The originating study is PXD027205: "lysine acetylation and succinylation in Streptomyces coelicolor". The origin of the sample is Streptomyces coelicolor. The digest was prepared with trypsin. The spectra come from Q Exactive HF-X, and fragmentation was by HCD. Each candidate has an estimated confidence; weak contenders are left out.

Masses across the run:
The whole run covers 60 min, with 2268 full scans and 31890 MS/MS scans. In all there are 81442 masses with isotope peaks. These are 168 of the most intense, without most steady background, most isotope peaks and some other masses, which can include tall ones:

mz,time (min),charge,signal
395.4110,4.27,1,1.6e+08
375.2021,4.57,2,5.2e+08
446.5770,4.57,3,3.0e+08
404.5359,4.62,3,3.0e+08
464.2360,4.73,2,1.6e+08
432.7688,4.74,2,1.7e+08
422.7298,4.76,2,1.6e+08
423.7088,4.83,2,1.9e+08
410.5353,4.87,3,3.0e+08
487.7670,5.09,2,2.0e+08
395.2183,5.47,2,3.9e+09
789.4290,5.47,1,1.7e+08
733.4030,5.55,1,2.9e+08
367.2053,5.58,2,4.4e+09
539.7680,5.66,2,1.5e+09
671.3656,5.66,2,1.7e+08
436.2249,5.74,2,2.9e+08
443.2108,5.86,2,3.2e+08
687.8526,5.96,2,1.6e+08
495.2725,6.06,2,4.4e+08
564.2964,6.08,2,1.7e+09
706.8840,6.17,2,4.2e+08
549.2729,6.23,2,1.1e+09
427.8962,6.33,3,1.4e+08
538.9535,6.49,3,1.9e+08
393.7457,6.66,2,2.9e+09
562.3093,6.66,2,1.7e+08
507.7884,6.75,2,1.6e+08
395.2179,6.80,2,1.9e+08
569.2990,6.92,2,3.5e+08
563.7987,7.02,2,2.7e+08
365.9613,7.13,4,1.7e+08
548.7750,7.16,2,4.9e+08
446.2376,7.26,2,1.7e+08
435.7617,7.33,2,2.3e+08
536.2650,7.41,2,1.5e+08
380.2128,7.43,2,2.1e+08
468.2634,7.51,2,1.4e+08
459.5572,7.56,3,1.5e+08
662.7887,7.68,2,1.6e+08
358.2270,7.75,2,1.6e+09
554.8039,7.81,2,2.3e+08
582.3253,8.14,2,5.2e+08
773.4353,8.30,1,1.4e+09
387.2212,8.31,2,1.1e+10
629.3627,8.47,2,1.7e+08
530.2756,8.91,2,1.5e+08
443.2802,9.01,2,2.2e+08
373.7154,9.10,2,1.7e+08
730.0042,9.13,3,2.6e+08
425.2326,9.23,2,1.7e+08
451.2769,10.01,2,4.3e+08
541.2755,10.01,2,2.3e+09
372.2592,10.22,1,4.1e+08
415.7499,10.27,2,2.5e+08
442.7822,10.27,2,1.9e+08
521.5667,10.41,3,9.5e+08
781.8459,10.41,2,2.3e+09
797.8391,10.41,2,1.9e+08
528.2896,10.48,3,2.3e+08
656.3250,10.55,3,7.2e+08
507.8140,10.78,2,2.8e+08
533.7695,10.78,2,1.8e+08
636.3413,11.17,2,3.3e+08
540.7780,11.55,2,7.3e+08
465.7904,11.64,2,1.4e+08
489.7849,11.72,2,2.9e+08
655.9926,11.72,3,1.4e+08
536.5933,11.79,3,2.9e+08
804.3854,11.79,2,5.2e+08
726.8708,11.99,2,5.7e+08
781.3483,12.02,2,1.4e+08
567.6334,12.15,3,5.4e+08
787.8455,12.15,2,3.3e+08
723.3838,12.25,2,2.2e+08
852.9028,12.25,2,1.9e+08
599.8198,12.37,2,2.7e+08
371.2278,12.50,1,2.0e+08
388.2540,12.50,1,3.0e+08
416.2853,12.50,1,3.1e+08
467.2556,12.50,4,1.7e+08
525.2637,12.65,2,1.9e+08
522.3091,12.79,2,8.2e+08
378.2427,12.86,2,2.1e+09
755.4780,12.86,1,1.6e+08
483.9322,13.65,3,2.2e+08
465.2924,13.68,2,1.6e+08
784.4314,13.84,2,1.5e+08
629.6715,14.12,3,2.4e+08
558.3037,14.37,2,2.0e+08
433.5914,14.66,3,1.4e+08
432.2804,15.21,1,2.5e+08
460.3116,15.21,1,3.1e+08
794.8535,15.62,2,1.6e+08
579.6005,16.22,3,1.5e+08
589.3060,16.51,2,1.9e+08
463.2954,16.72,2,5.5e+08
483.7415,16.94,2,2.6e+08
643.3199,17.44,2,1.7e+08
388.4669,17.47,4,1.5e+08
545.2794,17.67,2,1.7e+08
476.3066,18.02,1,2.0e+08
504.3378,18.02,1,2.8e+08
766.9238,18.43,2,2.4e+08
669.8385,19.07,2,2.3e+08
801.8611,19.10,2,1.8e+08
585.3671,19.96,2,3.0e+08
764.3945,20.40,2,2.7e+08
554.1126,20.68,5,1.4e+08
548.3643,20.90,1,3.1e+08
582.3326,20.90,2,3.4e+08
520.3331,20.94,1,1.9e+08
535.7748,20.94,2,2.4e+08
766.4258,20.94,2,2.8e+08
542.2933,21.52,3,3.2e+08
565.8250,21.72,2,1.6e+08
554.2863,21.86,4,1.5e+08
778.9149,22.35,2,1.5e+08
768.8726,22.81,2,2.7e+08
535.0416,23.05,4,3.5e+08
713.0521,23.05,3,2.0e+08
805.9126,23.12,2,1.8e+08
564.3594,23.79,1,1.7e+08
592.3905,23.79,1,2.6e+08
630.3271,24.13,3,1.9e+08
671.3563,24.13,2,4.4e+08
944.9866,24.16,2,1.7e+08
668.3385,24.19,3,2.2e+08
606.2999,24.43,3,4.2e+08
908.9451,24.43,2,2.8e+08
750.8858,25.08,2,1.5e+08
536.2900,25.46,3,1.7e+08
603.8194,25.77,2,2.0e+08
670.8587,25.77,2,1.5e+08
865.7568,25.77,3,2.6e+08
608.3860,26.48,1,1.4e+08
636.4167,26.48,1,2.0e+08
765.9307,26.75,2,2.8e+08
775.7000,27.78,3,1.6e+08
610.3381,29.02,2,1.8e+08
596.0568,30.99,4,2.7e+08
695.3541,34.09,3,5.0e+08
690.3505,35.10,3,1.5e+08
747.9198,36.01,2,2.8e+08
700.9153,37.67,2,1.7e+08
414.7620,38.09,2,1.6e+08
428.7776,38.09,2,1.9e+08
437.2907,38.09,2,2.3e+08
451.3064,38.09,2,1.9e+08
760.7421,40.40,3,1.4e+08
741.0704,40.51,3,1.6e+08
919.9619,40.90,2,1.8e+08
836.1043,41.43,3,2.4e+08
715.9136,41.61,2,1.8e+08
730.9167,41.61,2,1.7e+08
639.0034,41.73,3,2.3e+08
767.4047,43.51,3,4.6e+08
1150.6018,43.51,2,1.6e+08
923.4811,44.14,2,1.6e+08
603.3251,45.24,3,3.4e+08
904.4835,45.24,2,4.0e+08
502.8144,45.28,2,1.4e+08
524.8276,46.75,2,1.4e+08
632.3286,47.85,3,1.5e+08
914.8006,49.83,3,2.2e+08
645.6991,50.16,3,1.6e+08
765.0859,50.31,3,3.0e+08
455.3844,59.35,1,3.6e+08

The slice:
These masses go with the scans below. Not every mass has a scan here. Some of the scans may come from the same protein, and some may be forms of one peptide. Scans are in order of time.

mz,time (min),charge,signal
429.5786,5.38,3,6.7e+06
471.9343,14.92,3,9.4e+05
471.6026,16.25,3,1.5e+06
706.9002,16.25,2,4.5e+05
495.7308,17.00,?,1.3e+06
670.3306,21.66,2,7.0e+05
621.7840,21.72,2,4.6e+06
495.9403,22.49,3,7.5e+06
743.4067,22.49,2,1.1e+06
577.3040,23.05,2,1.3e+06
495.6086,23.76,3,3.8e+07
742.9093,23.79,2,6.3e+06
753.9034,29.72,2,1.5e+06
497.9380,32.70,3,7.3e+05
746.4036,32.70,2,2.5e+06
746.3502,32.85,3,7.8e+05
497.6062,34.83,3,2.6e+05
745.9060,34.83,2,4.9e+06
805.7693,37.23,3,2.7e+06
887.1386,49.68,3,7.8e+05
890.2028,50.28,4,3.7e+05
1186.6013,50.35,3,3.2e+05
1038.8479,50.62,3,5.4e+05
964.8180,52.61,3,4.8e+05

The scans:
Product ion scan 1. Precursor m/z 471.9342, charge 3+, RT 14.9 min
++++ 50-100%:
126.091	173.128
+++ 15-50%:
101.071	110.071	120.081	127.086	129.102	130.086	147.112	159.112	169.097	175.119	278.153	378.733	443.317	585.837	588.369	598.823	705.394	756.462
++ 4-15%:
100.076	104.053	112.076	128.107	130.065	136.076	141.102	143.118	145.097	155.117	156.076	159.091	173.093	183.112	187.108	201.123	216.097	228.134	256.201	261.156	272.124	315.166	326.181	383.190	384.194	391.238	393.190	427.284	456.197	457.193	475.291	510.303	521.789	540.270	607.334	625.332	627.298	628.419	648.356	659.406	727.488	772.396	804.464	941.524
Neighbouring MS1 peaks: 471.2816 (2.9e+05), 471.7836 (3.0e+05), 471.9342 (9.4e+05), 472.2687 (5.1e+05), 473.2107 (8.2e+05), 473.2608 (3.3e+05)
Identified fragments: {"147.11": "y1 +K", "278.15": "y2 +M", "391.24": "y3 +L", "705.39": "y6 +SNI", "804.46": "y7 +V", "941.52": "y8 +H", "521.79": "y9 2+ +T", "201.12": "b2 +TV", "129.10": "y1-H2O", "130.09": "y1-NH3", "183.11": "b2-H2O", "625.33": "b11-NH3 2+", "173.13": "a2", "315.17": "SNI internal", "104.05": "imm M", "110.07": "imm H", "126.09": "imm K(ac)-NH3", "143.12": "imm K(ac)"}
Best hit: TVK[+42.0106]THVSNILMK as its M+1 isotope (prob. 0.90)
Protein: Two component response regulator (SCO1801, Q9X9Z1)

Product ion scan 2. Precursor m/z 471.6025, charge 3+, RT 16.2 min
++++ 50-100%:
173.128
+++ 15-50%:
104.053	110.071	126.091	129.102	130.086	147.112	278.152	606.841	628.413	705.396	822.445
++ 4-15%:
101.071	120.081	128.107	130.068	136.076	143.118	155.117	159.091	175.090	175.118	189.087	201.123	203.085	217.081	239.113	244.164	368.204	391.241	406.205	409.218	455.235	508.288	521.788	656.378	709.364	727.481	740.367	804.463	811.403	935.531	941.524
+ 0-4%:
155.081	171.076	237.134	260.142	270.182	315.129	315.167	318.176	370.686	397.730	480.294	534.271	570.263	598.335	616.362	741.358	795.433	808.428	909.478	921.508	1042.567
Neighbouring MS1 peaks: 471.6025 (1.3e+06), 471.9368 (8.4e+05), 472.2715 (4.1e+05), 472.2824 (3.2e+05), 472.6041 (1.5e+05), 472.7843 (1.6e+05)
Identified fragments: {"147.11": "y1 +K", "278.15": "y2 +M", "391.24": "y3 +L", "705.40": "y6 +SNI", "804.46": "y7 +V", "941.52": "y8 +H", "1042.57": "y9 +T", "521.79": "y9 2+", "606.84": "y10 2+ +K[+42.0106]", "656.38": "y11 2+ +V", "201.12": "b2 +TV", "795.43": "b7", "909.48": "b8 +N", "129.10": "y1-H2O", "130.09": "y1-NH3", "260.14": "y2-H2O", "173.13": "a2", "237.13": "HV internal", "239.11": "TH internal", "270.18": "VK[+42.0106] internal", "315.17": "SNI internal", "409.22": "K[+42.0106]TH internal", "508.29": "VK[+42.0106]TH internal", "104.05": "imm M", "110.07": "imm H", "126.09": "imm K(ac)-NH3", "143.12": "imm K(ac)"}
Best hit: TVK[+42.0106]THVSNILMK (prob. 0.99)
Protein: Two component response regulator (SCO1801, Q9X9Z1)

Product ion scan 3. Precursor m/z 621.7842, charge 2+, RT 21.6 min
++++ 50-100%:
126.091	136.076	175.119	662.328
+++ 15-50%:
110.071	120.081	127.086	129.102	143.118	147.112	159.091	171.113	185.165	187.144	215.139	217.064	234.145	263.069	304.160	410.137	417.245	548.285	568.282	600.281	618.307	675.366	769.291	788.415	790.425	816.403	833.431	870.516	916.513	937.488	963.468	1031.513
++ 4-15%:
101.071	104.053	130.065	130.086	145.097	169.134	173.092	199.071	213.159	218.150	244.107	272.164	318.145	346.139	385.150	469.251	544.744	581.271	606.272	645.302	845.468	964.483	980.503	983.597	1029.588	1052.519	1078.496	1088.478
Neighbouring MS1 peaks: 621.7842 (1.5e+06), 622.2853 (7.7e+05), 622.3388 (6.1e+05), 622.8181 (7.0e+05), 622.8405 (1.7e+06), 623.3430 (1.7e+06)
Identified fragments: nothing assigned
Best hit: no peptide assigned

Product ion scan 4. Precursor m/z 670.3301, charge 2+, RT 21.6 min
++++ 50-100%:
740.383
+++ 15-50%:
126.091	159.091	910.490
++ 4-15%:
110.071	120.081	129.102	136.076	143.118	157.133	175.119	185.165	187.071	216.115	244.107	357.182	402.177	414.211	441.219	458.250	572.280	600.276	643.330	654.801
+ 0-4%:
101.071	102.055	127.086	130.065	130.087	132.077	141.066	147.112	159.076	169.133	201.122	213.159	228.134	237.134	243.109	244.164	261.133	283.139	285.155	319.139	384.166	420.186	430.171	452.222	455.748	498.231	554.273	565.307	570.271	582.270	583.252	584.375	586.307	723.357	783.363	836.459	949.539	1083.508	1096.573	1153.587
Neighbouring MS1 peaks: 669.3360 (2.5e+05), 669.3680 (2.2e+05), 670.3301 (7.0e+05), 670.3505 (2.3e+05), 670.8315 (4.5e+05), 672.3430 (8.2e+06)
Identified fragments: {"175.12": "y1 +R", "458.25": "y3 +PW", "586.31": "y4 +Q", "643.33": "y5 +G", "740.38": "y6 +P", "910.49": "y7 +K[+42.0106]", "455.75": "y7 2+", "1096.57": "y8 +W", "1153.59": "y9 +G", "187.07": "b2 +GE", "430.17": "b4 +GW", "600.28": "b5 +K[+42.0106]", "441.22": "y3-NH3", "723.36": "y6-NH3", "582.27": "b5-H2O", "583.25": "b5-NH3", "159.08": "a2", "402.18": "a4", "572.28": "a5", "244.11": "GW internal", "283.14": "PGQ internal", "414.21": "GWK[+42.0106] internal", "101.07": "imm Q", "102.06": "imm E", "126.09": "imm K(ac)-NH3", "143.12": "imm K(ac)", "159.09": "imm W"}
Best hit: GEGWK[+42.0106]PGQPWR (prob. 0.99)
Protein: Transcriptional regulatory protein (SCO7733, Q9AJZ5)

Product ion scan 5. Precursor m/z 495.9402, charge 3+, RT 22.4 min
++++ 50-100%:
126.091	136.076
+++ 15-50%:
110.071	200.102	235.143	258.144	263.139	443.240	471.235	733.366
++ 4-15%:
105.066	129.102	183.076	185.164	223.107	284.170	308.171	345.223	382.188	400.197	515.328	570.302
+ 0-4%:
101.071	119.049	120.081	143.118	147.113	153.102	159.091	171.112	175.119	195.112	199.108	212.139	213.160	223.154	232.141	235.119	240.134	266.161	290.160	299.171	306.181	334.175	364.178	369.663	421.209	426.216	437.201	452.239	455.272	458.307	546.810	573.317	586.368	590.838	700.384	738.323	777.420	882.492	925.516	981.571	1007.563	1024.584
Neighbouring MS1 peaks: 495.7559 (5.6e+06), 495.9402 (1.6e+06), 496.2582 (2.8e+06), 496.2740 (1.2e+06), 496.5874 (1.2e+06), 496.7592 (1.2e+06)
Identified fragments: {"147.11": "y1 +K", "284.17": "y2 +H", "455.27": "y3 +K[+43.0058]", "925.52": "y7", "1024.58": "y8 +V", "263.14": "b2 +YV", "334.18": "b3 +A", "129.10": "y1-H2O", "266.16": "y2-H2O", "1007.56": "y8-NH3", "235.14": "a2", "306.18": "a3", "299.17": "VAQ internal", "101.07": "imm Q", "110.07": "imm H", "136.08": "imm Y"}
Best hit: YVAQVDELLK[+43.0058]HK (prob. 0.75)
Protein: Ribosome-recycling factor (frr, O86770), if the peptide is right

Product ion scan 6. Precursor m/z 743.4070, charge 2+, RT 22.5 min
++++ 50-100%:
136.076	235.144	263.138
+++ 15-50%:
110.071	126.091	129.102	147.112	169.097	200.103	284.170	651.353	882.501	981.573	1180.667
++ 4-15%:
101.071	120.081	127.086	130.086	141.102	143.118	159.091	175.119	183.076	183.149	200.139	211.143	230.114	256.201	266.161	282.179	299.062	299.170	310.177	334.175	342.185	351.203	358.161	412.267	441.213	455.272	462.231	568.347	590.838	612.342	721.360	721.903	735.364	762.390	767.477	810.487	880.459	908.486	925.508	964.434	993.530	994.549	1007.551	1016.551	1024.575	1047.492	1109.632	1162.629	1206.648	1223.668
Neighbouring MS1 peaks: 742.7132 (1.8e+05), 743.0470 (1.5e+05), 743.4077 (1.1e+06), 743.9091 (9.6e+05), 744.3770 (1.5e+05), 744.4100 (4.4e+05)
Identified fragments: {"147.11": "y1 +K", "284.17": "y2 +H", "455.27": "y3 +K[+43.0058]", "810.49": "y6 +ELL", "925.51": "y7 +D", "1024.58": "y8 +V", "1223.67": "y10 +AQ", "612.34": "y10 2+", "263.14": "b2 +YV", "334.18": "b3 +A", "462.23": "b4 +Q", "129.10": "y1-H2O", "130.09": "y1-NH3", "266.16": "y2-H2O", "908.49": "y7-NH3", "1007.55": "y8-NH3", "1206.65": "y10-NH3", "235.14": "a2", "200.10": "AQ internal", "299.17": "VAQ internal", "358.16": "DEL internal", "101.07": "imm Q", "110.07": "imm H", "136.08": "imm Y"}
Best hit: YVAQVDELLK[+43.0058]HK (prob. 0.85)
Protein: Ribosome-recycling factor (frr, O86770)

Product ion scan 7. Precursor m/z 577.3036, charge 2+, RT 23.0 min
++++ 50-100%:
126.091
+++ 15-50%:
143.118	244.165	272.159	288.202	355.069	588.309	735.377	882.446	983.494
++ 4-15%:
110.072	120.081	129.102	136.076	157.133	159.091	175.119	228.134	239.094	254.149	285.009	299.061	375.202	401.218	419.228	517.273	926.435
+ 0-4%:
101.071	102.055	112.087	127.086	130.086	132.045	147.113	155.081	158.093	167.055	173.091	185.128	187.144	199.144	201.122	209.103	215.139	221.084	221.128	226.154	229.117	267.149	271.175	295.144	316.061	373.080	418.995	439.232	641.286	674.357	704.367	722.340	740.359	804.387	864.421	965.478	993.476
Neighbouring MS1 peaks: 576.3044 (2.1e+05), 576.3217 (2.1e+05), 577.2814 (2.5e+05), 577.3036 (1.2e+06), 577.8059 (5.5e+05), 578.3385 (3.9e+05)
Identified fragments: {"175.12": "y1 +R", "288.20": "y2 +L", "517.27": "y5 +GGD", "588.31": "y6 +A", "735.38": "y7 +F", "882.45": "y8 +F", "983.49": "y9 +T", "272.16": "b2 +K[+42.0106]T", "419.23": "b3 +F", "158.09": "y1-NH3", "271.18": "y2-NH3", "965.48": "y9-H2O", "254.15": "b2-H2O", "401.22": "b3-H2O", "143.12": "a1", "244.17": "a2", "201.12": "DL-CO internal", "229.12": "DL internal", "267.15": "FF-CO internal", "295.14": "FF internal", "112.09": "imm R-NH3", "120.08": "imm F", "126.09": "imm K(ac)-NH3"}
Best hit: K[+42.0106]TFFAGGDLR (prob. 0.99)
Protein: Fatty acid oxidative multifunctional enzyme (SCO6732, Q9X7N8)

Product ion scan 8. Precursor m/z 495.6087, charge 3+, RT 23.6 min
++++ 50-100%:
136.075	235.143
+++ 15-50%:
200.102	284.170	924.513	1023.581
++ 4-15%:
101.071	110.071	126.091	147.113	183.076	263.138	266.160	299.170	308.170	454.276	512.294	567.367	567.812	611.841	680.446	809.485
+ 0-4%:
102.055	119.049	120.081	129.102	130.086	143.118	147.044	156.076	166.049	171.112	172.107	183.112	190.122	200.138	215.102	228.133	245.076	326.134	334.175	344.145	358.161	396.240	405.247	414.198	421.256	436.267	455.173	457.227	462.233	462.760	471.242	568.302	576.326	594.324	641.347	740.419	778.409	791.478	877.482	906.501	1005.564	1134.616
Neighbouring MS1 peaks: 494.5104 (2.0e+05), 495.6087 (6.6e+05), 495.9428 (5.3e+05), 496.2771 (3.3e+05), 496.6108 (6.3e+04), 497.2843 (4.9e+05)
Relative to scan 6, the neutral mass is about 1.00 Da lighter. The peaks in common include that scan's b2, b3, b4, y1 and y2. Moved by the same mass, divided by the ion's charge: scan 6's y3 to 454.28, y6 to 809.49, y7 to 924.51, y8 to 1023.58, y10 2+ to 611.84.
Identified fragments: {"147.11": "y1 +K", "284.17": "y2 +H", "454.28": "y3 +K[+42.0106]", "680.45": "y5 +LL", "809.49": "y6 +E", "405.25": "y6 2+", "924.51": "y7 +D", "462.76": "y7 2+", "1023.58": "y8 +V", "512.29": "y8 2+", "576.33": "y9 2+ +Q", "611.84": "y10 2+ +A", "263.14": "b2 +YV", "334.18": "b3 +A", "462.23": "b4 +Q", "129.10": "y1-H2O", "130.09": "y1-NH3", "266.16": "y2-H2O", "436.27": "y3-H2O", "791.48": "y6-H2O", "396.24": "y6-H2O 2+", "906.50": "y7-H2O", "1005.56": "y8-H2O", "1134.62": "y9-NH3", "567.81": "y9-NH3 2+", "235.14": "a2", "171.11": "VA internal", "172.11": "AQ-CO internal", "200.10": "AQ internal", "200.14": "QV-CO internal", "215.10": "VD internal", "228.13": "QV internal", "245.08": "DE internal", "299.17": "VAQ internal", "308.17": "K[+42.0106]H internal", "326.13": "VDE-H2O internal", "344.15": "VDE internal", "358.16": "DEL internal", "414.20": "AQVD internal", "421.26": "LK[+42.0106]H internal", "457.23": "VDEL internal", "471.24": "DELL internal", "101.07": "imm Q", "102.06": "imm E", "110.07": "imm H", "126.09": "imm K(ac)-NH3", "136.08": "imm Y", "143.12": "imm K(ac)"}
Best hit: YVAQVDELLK[+42.0106]HK (prob. 0.99)
Protein: Ribosome-recycling factor (frr, O86770)

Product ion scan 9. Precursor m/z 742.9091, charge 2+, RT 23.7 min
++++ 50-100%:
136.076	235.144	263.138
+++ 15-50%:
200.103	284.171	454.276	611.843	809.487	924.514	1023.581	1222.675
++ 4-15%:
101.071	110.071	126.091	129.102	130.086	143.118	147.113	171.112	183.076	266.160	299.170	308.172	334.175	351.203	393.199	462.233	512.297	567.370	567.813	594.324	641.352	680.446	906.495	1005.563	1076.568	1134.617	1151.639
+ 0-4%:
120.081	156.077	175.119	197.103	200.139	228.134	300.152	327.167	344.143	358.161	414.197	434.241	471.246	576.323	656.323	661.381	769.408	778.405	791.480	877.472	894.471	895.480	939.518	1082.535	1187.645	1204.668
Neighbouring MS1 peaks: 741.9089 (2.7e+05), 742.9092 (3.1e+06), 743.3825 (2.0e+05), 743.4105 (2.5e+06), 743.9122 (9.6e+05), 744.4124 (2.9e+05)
Same neutral mass as scan 8, in a different charge state and at about the same time. Recurring here: that scan's y3, y5, y6, y7, y8, y8 2+, y9 2+ and y10 2+.
Identified fragments: {"147.11": "y1 +K", "284.17": "y2 +H", "454.28": "y3 +K[+42.0106]", "680.45": "y5 +LL", "809.49": "y6 +E", "924.51": "y7 +D", "1023.58": "y8 +V", "512.30": "y8 2+", "1151.64": "y9 +Q", "576.32": "y9 2+", "1222.68": "y10 +A", "611.84": "y10 2+", "661.38": "y11 2+ +V", "263.14": "b2 +YV", "334.18": "b3 +A", "462.23": "b4 +Q", "129.10": "y1-H2O", "130.09": "y1-NH3", "266.16": "y2-H2O", "791.48": "y6-H2O", "906.50": "y7-H2O", "1005.56": "y8-H2O", "1134.62": "y9-NH3", "567.81": "y9-NH3 2+", "1204.67": "y10-H2O", "235.14": "a2", "434.24": "a4", "171.11": "VA internal", "200.10": "AQ internal", "200.14": "QV-CO internal", "228.13": "QV internal", "299.17": "VAQ internal", "308.17": "K[+42.0106]H internal", "344.14": "VDE internal", "358.16": "DEL internal", "414.20": "AQVD internal", "471.25": "DELL internal", "101.07": "imm Q", "110.07": "imm H", "126.09": "imm K(ac)-NH3", "136.08": "imm Y", "143.12": "imm K(ac)"}
Best hit: YVAQVDELLK[+42.0106]HK (prob. 0.99)
Protein: Ribosome-recycling factor (frr, O86770)

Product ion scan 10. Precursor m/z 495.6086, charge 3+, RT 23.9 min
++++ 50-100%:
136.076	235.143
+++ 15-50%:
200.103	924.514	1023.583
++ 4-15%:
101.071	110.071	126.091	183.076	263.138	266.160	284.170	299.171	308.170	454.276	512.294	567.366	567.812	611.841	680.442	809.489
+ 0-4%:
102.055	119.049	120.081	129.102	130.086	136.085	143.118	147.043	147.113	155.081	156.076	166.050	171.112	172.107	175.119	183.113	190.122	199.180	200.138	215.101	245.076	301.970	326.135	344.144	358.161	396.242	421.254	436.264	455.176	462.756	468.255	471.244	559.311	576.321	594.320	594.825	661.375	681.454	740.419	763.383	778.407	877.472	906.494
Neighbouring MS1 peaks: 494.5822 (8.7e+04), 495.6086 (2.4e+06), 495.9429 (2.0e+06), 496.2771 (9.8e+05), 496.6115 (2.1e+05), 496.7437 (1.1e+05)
Same precursor as scan 8 and at about the same time. Recurring here: scan 8's y5, y6, y7, y7 2+, y8, y8 2+, y9 2+ and y10 2+.
Identified fragments: {"147.11": "y1 +K", "284.17": "y2 +H", "454.28": "y3 +K[+42.0106]", "567.37": "y4 +L", "680.44": "y5 +L", "809.49": "y6 +E", "924.51": "y7 +D", "462.76": "y7 2+", "1023.58": "y8 +V", "512.29": "y8 2+", "576.32": "y9 2+ +Q", "611.84": "y10 2+ +A", "661.38": "y11 2+ +V", "263.14": "b2 +YV", "129.10": "y1-H2O", "130.09": "y1-NH3", "266.16": "y2-H2O", "436.26": "y3-H2O", "396.24": "y6-H2O 2+", "906.49": "y7-H2O", "567.81": "y9-NH3 2+", "235.14": "a2", "171.11": "VA internal", "172.11": "AQ-CO internal", "200.10": "AQ internal", "215.10": "VD internal", "245.08": "DE internal", "299.17": "VAQ internal", "308.17": "K[+42.0106]H internal", "326.14": "VDE-H2O internal", "344.14": "VDE internal", "358.16": "DEL internal", "421.25": "LK[+42.0106]H internal", "471.24": "DELL internal", "101.07": "imm Q", "102.06": "imm E", "110.07": "imm H", "126.09": "imm K(ac)-NH3", "136.08": "imm Y", "143.12": "imm K(ac)"}
Best hit: YVAQVDELLK[+42.0106]HK (prob. 0.99)
Protein: Ribosome-recycling factor (frr, O86770)

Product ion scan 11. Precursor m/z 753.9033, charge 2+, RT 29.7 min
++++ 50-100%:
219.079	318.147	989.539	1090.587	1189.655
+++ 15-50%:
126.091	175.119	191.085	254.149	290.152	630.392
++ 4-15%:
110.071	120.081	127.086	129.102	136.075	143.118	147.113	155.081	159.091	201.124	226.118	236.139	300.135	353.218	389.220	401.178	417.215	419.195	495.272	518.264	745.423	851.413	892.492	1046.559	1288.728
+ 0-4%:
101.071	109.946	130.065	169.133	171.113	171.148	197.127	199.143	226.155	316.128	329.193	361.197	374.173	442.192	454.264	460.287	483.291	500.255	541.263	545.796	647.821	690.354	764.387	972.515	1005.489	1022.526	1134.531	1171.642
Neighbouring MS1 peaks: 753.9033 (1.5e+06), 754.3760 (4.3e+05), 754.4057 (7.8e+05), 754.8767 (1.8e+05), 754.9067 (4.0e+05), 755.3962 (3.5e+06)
Identified fragments: {"175.12": "y1 +R", "460.29": "y4 +TAL", "630.39": "y5 +K[+42.0106]", "745.42": "y6 +D", "892.49": "y7 +F", "989.54": "y8 +P", "495.27": "y8 2+", "1090.59": "y9 +T", "545.80": "y9 2+", "1189.66": "y10 +V", "1288.73": "y11 +V", "219.08": "b2 +M[+15.9949]A", "318.15": "b3 +V", "417.22": "b4 +V", "518.26": "b5 +T", "972.52": "y8-NH3", "1171.64": "y10-H2O", "155.08": "b2-CH4SO", "254.15": "b3-CH4SO", "300.14": "b3-H2O", "353.22": "b4-CH4SO", "454.26": "b5-CH4SO", "500.26": "b5-H2O", "191.09": "a2", "290.15": "a3", "389.22": "a4", "171.11": "AV internal", "171.15": "VV-CO internal", "199.14": "VV internal", "201.12": "VT internal", "120.08": "imm F", "126.09": "imm K(ac)-NH3", "143.12": "imm K(ac)"}
Best hit: M[+15.9949]AVVTPFDK[+42.0106]TALR (prob. 0.99)
Protein: Ribosome-recycling factor (frr, O86770)

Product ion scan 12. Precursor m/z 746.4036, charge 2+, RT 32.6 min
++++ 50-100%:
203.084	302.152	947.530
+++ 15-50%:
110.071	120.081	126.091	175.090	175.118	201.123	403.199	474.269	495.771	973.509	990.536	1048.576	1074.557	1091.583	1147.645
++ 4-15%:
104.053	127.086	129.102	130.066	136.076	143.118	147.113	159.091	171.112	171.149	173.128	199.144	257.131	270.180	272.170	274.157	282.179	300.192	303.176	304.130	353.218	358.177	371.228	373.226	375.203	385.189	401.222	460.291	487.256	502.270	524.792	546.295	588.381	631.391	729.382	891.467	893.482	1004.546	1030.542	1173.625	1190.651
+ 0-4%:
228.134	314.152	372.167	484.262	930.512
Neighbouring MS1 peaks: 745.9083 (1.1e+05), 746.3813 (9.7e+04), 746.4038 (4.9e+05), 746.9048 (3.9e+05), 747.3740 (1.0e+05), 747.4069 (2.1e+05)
Identified fragments: {"175.12": "y1 +R", "460.29": "y4 +TAL", "631.39": "y5 +K[+43.0058]", "893.48": "y7 +FD", "990.54": "y8 +P", "495.77": "y8 2+", "1091.58": "y9 +T", "546.30": "y9 2+", "1190.65": "y10 +V", "203.08": "b2 +MA", "302.15": "b3 +V", "401.22": "b4 +V", "502.27": "b5 +T", "729.38": "y6-NH3", "973.51": "y8-NH3", "487.26": "y8-NH3 2+", "1074.56": "y9-NH3", "1173.63": "y10-NH3", "484.26": "b5-H2O", "175.09": "a2", "274.16": "a3", "373.23": "a4", "143.12": "AV-CO internal", "171.11": "AV internal", "171.15": "VV-CO internal", "173.13": "VT-CO internal", "199.14": "VV internal", "201.12": "VT internal", "270.18": "AVV internal", "282.18": "VVT-H2O internal", "300.19": "VVT internal", "371.23": "AVVT internal", "104.05": "imm M", "120.08": "imm F"}
Best hit: MAVVTPFDK[+43.0058]TALR (prob. 0.85)
Protein: Ribosome-recycling factor (frr, O86770)

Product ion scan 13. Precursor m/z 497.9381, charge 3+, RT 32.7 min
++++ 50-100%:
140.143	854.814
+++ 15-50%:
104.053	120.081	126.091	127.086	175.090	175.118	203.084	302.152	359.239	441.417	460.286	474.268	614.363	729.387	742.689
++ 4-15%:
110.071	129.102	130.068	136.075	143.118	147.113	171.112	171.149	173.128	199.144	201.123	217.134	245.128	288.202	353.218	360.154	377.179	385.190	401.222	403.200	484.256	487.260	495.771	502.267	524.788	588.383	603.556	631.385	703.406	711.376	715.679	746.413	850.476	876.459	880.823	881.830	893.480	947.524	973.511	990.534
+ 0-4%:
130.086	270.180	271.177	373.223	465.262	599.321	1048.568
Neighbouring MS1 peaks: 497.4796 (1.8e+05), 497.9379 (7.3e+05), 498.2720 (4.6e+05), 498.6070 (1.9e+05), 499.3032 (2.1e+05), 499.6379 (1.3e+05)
The same neutral mass as scan 12, in a different charge state and at about the same time. Shared peaks include scan 12's b4, b5, y1, y4, y5, y7, y8 and y8 2+.
Identified fragments: {"175.12": "y1 +R", "288.20": "y2 +L", "359.24": "y3 +A", "460.29": "y4 +T", "631.39": "y5 +K[+43.0058]", "746.41": "y6 +D", "893.48": "y7 +F", "990.53": "y8 +P", "495.77": "y8 2+", "203.08": "b2 +MA", "302.15": "b3 +V", "401.22": "b4 +V", "502.27": "b5 +T", "599.32": "b6 +P", "271.18": "y2-NH3", "614.36": "y5-NH3", "729.39": "y6-NH3", "876.46": "y7-NH3", "973.51": "y8-NH3", "487.26": "y8-NH3 2+", "484.26": "b5-H2O", "175.09": "a2", "373.22": "a4", "143.12": "AV-CO internal", "171.11": "AV internal", "171.15": "VV-CO internal", "173.13": "VT-CO internal", "199.14": "VV internal", "201.12": "VT internal", "217.13": "PF-CO internal", "245.13": "PF internal", "270.18": "AVV internal", "360.15": "PFD internal", "104.05": "imm M", "120.08": "imm F"}
Best hit: MAVVTPFDK[+43.0058]TALR (prob. 0.90)
Protein: Ribosome-recycling factor (frr, O86770)

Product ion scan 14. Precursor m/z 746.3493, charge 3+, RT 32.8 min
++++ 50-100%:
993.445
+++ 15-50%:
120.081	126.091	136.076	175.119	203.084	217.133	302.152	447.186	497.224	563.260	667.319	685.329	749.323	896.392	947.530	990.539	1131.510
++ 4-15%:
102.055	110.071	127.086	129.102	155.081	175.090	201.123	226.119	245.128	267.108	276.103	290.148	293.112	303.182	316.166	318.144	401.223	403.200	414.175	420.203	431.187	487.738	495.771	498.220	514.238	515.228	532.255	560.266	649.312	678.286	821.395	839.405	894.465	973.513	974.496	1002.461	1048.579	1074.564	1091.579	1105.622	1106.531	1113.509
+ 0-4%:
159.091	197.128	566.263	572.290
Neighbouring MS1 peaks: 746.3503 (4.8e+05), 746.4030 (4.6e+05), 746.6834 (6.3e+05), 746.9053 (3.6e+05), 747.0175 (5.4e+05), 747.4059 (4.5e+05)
Identified fragments: {"175.12": "y1 +R", "563.26": "y4 +MQE", "678.29": "y5 +D", "749.32": "y6 +A", "896.39": "y7 +F", "993.45": "y8 +P", "497.22": "y8 2+", "1106.53": "y9 +I", "267.11": "b2 +EH", "414.18": "b3 +F", "515.23": "b4 +T", "685.33": "b5 +K[+42.0106]", "839.41": "b7 +PG", "420.20": "b7 2+", "1002.46": "b8 +Y", "1131.51": "b9 +E", "566.26": "b9 2+", "667.32": "b5-H2O", "821.40": "b7-H2O", "102.06": "a1", "127.09": "PG-CO internal", "155.08": "PG internal", "217.13": "PF-CO internal", "245.13": "PF internal", "293.11": "YE internal", "316.17": "PFA internal", "318.14": "PGY internal", "447.19": "PGYE internal", "560.27": "PGYEI internal", "110.07": "imm H", "120.08": "imm F", "126.09": "imm K(ac)-NH3", "136.08": "imm Y"}
Best hit: EHFTK[+42.0106]PGYEIPFADMQER (prob. 0.99)
Protein: Fatty acid oxidative multifunctional enzyme (SCO6732, Q9X7N8)

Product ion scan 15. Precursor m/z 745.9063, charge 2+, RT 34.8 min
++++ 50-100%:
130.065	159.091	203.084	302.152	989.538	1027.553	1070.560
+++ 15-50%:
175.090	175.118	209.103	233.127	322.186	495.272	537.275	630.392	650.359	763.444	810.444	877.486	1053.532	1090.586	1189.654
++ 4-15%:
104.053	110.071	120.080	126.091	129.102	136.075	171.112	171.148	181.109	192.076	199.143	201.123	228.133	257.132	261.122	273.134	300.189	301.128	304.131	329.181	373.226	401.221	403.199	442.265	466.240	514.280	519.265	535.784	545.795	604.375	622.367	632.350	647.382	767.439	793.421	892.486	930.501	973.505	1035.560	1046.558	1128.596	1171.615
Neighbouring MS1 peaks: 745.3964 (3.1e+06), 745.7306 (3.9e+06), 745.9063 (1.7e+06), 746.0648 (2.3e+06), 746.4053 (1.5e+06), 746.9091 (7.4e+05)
Compared with scan 11, the neutral mass is about 15.99 Da lighter. Recurring here: that scan's y1, y5, y7, y8, y8 2+, y9, y9 2+ and y10. Moved by the same mass: scan 11's b2 to 203.08, b3 to 302.15, b4 to 401.22.
Identified fragments: {"175.12": "y1 +R", "630.39": "y5", "892.49": "y7 +FD", "989.54": "y8 +P", "495.27": "y8 2+", "1090.59": "y9 +T", "545.80": "y9 2+", "1189.65": "y10 +V", "203.08": "b2 +MA", "302.15": "b3 +V", "401.22": "b4 +V", "175.09": "a2", "373.23": "a4", "300.19": "VVT internal", "104.05": "imm M", "120.08": "imm F", "126.09": "imm K(ac)-NH3"}
Best hit: MAVVTPFDK[+42.0106]TALR (prob. 0.99)
Protein: Ribosome-recycling factor (frr, O86770)

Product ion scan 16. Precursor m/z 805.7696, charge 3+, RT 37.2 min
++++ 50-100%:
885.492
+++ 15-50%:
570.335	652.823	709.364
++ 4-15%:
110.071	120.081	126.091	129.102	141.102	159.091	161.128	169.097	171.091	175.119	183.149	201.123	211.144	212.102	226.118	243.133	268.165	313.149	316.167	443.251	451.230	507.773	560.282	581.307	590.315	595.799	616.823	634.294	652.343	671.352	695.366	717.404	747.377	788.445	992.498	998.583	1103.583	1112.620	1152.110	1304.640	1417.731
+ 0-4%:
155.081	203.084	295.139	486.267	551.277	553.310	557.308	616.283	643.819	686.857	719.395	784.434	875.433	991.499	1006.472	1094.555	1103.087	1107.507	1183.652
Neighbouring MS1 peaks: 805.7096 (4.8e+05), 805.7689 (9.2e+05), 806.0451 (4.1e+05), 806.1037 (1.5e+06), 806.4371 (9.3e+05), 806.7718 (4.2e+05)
Identified fragments: {"175.12": "y1 +R", "570.34": "y5", "717.40": "y6 +F", "788.45": "y7 +A", "885.49": "y8 +P", "443.25": "y8 2+", "998.58": "y9 +L", "1112.62": "y10 +N", "1183.65": "y11 +A", "1103.09": "y21 2+", "211.14": "b2 +IP", "268.17": "b3 +G", "747.38": "b8", "507.77": "b10 2+ +PK[+42.0106]", "581.31": "b11 2+ +F", "616.82": "b12 2+ +A", "652.34": "b13 2+ +A", "1417.73": "b14 +N", "709.36": "b14 2+", "553.31": "y5-NH3", "183.15": "a2", "141.10": "PA-CO internal", "155.08": "PG internal", "169.10": "PA internal", "212.10": "PGG internal", "313.15": "PGGT internal", "316.17": "PAF internal", "486.27": "PK[+42.0106]FA internal", "557.31": "PK[+42.0106]FAA internal", "671.35": "PK[+42.0106]FAAN internal", "110.07": "imm H", "120.08": "imm F", "126.09": "imm K(ac)-NH3", "1103.58": "y21 2+ 13C"}
Best hit: IPGGTPSHPK[+42.0106]FAANLPAFPANLR (prob. 0.99)
Protein: Fatty acid oxidative multifunctional enzyme (SCO6732, Q9X7N8)

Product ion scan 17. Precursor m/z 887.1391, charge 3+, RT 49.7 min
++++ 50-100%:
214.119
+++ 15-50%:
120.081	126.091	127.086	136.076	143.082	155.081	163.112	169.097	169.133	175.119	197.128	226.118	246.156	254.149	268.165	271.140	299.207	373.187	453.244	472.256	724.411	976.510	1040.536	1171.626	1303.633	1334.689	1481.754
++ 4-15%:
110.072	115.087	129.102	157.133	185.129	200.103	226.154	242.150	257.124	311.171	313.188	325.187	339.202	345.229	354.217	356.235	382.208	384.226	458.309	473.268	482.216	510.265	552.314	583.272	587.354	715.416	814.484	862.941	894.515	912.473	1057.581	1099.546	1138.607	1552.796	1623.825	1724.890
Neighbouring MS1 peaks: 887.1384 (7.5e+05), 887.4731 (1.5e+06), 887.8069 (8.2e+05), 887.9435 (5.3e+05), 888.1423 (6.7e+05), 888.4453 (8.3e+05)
Identified fragments: {"175.12": "y1 +R", "246.16": "y2 +A", "345.23": "y3 +V", "458.31": "y4 +L", "587.35": "y5 +E", "724.41": "y6 +H", "894.52": "y7 +K[+42.0106]", "1057.58": "y8 +Y", "1171.63": "y9 +N", "1334.69": "y10 +Y", "1481.75": "y11 +F", "1552.80": "y12 +A", "1623.83": "y13 +A", "1724.89": "y14 +T", "862.94": "y14 2+", "912.47": "y15 2+ +V", "976.51": "y17 2+ +GA", "1040.54": "y19 2+ +GA", "1138.61": "y21 2+ +PV", "143.08": "b2 +AA", "214.12": "b3 +A", "384.23": "b5 +LG", "115.09": "a2", "127.09": "GP-CO internal", "155.08": "GP internal", "157.13": "AL-CO internal", "169.13": "PV-CO internal", "185.13": "AL internal", "197.13": "PV internal", "200.10": "AGA internal", "242.15": "ALG internal", "254.15": "GPV internal", "257.12": "GAGA internal", "268.17": "LGP internal", "311.17": "GPVG internal", "313.19": "AALG internal", "325.19": "PVGA internal", "339.20": "ALGP internal", "382.21": "PVGAG internal", "453.24": "PVGAGA internal", "110.07": "imm H", "120.08": "imm F", "126.09": "imm K(ac)-NH3", "136.08": "imm Y"}
Best hit: AAALGPVGAGAVTAAFYNYK[+42.0106]HELVAR (prob. 0.99)
Protein: SalK (SCO6745, Q9X7Q1)

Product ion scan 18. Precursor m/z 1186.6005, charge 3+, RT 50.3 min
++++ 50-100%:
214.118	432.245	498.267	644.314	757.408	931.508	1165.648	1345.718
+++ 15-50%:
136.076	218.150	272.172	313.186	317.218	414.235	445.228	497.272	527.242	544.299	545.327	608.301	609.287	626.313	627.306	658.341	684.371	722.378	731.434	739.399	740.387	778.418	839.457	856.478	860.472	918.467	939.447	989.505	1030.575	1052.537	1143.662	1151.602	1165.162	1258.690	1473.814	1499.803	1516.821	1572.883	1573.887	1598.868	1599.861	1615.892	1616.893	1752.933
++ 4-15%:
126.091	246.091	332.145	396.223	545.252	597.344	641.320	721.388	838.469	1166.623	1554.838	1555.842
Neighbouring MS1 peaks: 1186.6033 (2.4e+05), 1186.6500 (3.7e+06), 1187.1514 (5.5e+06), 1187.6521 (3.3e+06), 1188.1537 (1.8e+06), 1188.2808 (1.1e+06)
Identified fragments: {"272.17": "y2 +PR", "498.27": "y4 +PE", "597.34": "y5 +V", "684.37": "y6 +S", "918.47": "y8 +SF", "989.51": "y9 +A", "1554.84": "y14", "1752.93": "y16 +PT", "939.45": "b8", "1052.54": "b9 +I", "1151.60": "b10 +V", "126.09": "imm K(ac)-NH3", "136.08": "imm Y", "1555.84": "y14 13C"}
Best hit: AHPAMFNK[+42.0106]IVAEYYGAPTPINQLASFSVPEPR (prob. 0.90)
Protein: Ribosome-recycling factor (frr, O86770)

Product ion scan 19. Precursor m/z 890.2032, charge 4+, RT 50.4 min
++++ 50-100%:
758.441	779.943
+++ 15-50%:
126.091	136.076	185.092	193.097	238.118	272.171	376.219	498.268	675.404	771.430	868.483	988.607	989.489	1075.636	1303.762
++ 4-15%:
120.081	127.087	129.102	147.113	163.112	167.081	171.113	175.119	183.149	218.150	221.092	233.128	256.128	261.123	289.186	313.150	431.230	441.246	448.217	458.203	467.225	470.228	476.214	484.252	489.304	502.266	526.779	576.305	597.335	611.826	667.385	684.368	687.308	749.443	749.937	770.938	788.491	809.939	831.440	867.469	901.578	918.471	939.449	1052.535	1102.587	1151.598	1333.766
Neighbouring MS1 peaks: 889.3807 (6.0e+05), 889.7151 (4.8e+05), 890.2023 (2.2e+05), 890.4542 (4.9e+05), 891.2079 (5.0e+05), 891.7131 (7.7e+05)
The same neutral mass as scan 18, in a different charge state and at about the same time. Recurring here: that scan's b8, b9, b10, y2, y4, y5, y6 and y8.
Identified fragments: {"175.12": "y1 +R", "272.17": "y2 +P", "498.27": "y4 +PE", "597.34": "y5 +V", "684.37": "y6 +S", "831.44": "y7 +F", "918.47": "y8 +S", "1102.59": "y10 +LA", "939.45": "b8", "470.23": "b8 2+", "1052.54": "b9 +I", "1151.60": "b10 +V", "576.31": "b10 2+", "611.83": "b11 2+ +A", "431.23": "FSVP internal", "120.08": "imm F", "126.09": "imm K(ac)-NH3", "136.08": "imm Y"}
Best hit: AHPAMFNK[+42.0106]IVAEYYGAPTPINQLASFSVPEPR (prob. 0.90)
Protein: Ribosome-recycling factor (frr, O86770)

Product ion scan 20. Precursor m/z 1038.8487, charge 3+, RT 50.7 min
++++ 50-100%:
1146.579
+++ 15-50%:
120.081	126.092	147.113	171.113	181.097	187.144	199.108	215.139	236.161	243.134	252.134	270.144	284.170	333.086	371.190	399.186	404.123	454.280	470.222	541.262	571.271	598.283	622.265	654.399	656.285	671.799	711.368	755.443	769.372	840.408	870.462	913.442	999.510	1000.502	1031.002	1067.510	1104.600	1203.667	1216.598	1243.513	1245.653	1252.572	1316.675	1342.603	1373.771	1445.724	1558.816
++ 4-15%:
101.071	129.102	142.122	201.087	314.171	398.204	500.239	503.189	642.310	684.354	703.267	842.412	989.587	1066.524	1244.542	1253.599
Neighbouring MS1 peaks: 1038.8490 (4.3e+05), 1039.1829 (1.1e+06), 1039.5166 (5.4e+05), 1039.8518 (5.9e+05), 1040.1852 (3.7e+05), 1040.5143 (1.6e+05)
Identified fragments: {"147.11": "y1 +K", "284.17": "y2 +H", "454.28": "y3 +K[+42.0106]", "654.40": "y5 +SL", "755.44": "y6 +T", "870.46": "y7 +D", "999.51": "y8 +E", "1146.58": "y9 +F", "1245.65": "y10 +V", "1316.68": "y11 +A", "1445.72": "y12 +E", "1558.82": "y13 +I", "1031.00": "y18 2+", "1066.52": "y19 2+ +A", "215.14": "b2 +IT", "684.35": "b7", "129.10": "y1-H2O", "1253.60": "b13-H2O", "187.14": "a2", "171.11": "AV internal", "181.10": "TP-H2O internal", "199.11": "TP internal", "201.09": "AE internal", "243.13": "IE internal", "252.13": "PTA-H2O internal", "270.14": "PTA internal", "314.17": "IEA internal", "333.09": "GC[+57.0215]D internal", "371.19": "TPTA internal", "399.19": "PTAE internal", "404.12": "AGC[+57.0215]D internal", "470.22": "PTAEA internal", "541.26": "PTAEAA internal", "120.08": "imm F", "126.09": "imm K(ac)-NH3"}
Best hit: ITPTAEAADLAGC[+57.0215]DAVIEAVFEDTSLK[+42.0106]HK (prob. 0.99)
Protein: Fatty acid oxidative multifunctional enzyme (SCO6732, Q9X7N8)

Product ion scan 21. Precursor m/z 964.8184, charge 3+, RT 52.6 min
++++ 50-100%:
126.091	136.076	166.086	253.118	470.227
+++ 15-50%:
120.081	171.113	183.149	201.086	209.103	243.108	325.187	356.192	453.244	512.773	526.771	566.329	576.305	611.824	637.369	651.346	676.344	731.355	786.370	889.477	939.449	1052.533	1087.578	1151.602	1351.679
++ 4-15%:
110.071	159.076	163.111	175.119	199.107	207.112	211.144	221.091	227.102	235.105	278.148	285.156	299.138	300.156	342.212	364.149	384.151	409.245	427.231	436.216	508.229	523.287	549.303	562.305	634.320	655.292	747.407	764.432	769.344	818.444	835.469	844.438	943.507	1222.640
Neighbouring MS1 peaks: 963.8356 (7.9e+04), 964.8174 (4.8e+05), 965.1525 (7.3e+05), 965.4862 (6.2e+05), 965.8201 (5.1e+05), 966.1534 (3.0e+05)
Relative to scan 18, this peptide measures about 665.35 Da lighter. The peaks in common include that scan's b8, b9 and b10. Moved by the same mass: that scan's y8 to 253.12 (y2 here), y14 to 889.48 (y8 here), y16 to 1087.58 (y10 here).
Identified fragments: {"166.09": "y1 +F", "253.12": "y2 +S", "889.48": "y8", "1087.58": "y10 +PT", "209.10": "b2 +AH", "508.23": "b5 +PAM", "769.34": "b7 +FN", "939.45": "b8 +K[+42.0106]", "470.23": "b8 2+", "1052.53": "b9 +I", "526.77": "b9 2+", "1151.60": "b10 +V", "576.31": "b10 2+", "1222.64": "b11 +A", "611.82": "b11 2+", "1351.68": "b12 +E", "676.34": "b12 2+", "235.11": "y2-H2O", "159.08": "AS internal", "171.11": "VA internal", "183.15": "PI-CO internal", "199.11": "PT internal", "201.09": "AE internal", "211.14": "PI internal", "221.09": "YG internal", "243.11": "NQ internal", "285.16": "NK[+42.0106] internal", "300.16": "VAE internal", "325.19": "PIN internal", "356.19": "INQ internal", "364.15": "AEY internal", "409.25": "PTPI internal", "427.23": "NQLA internal", "453.24": "PINQ internal", "523.29": "PTPIN internal", "566.33": "PINQL internal", "637.37": "PINQLA internal", "651.35": "PTPINQ internal", "731.36": "PAMFNK[+42.0106] internal", "110.07": "imm H", "120.08": "imm F", "126.09": "imm K(ac)-NH3", "136.08": "imm Y"}
Best hit: AHPAMFNK[+42.0106]IVAEYYGAPTPINQLASF (prob. 0.99)
Protein: Ribosome-recycling factor (frr, O86770)

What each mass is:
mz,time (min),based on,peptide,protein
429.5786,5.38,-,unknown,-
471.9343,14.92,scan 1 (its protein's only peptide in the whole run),TVK[+42.0106]THVSNILMK as its M+1 isotope,Two component response regulator (Q9X9Z1) (rests on one peptide)
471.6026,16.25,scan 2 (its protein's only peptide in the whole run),TVK[+42.0106]THVSNILMK,Two component response regulator (Q9X9Z1) (rests on one peptide)
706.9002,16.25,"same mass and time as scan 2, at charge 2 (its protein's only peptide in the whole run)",TVK[+42.0106]THVSNILMK,Two component response regulator (Q9X9Z1) (rests on one peptide)
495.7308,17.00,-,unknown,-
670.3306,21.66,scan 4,GEGWK[+42.0106]PGQPWR,Transcriptional regulatory protein (Q9AJZ5)
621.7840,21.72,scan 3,unknown,-
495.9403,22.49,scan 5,YVAQVDELLK[+43.0058]HK (uncertain),"frr, if the peptide is right"
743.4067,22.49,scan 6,YVAQVDELLK[+43.0058]HK,frr
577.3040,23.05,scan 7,K[+42.0106]TFFAGGDLR,Fatty acid oxidative multifunctional enzyme (Q9X7N8)
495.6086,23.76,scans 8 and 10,YVAQVDELLK[+42.0106]HK,frr
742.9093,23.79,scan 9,YVAQVDELLK[+42.0106]HK,frr
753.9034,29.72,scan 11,M[+15.9949]AVVTPFDK[+42.0106]TALR,frr
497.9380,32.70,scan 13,MAVVTPFDK[+43.0058]TALR,frr
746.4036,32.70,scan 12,MAVVTPFDK[+43.0058]TALR,frr
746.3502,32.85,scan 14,EHFTK[+42.0106]PGYEIPFADMQER,Fatty acid oxidative multifunctional enzyme (Q9X7N8)
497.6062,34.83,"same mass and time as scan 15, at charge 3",MAVVTPFDK[+42.0106]TALR,frr
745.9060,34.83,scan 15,MAVVTPFDK[+42.0106]TALR,frr
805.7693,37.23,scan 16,IPGGTPSHPK[+42.0106]FAANLPAFPANLR,Fatty acid oxidative multifunctional enzyme (Q9X7N8)
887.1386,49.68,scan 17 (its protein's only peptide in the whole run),AAALGPVGAGAVTAAFYNYK[+42.0106]HELVAR,SalK (Q9X7Q1) (rests on one peptide)
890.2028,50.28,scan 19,AHPAMFNK[+42.0106]IVAEYYGAPTPINQLASFSVPEPR,frr
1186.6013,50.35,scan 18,AHPAMFNK[+42.0106]IVAEYYGAPTPINQLASFSVPEPR,frr
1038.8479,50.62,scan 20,ITPTAEAADLAGC[+57.0215]DAVIEAVFEDTSLK[+42.0106]HK,Fatty acid oxidative multifunctional enzyme (Q9X7N8)
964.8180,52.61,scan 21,AHPAMFNK[+42.0106]IVAEYYGAPTPINQLASF,frr

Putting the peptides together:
- Scans 6, 8, 9, 10, 11, 12, 13, 15, 18, 19 and 21: 4 peptides of Ribosome-recycling factor (frr, O86770). These scans cover residues 32-76 and 167-178 of its 185 residues. Scan 5 may belong here too.
- Scans 7, 14, 16 and 20: 4 peptides of Fatty acid oxidative multifunctional enzyme (SCO6732, Q9X7N8). These scans cover residues 64-73, 224-246, 389-417 and 619-636 of its 726 residues.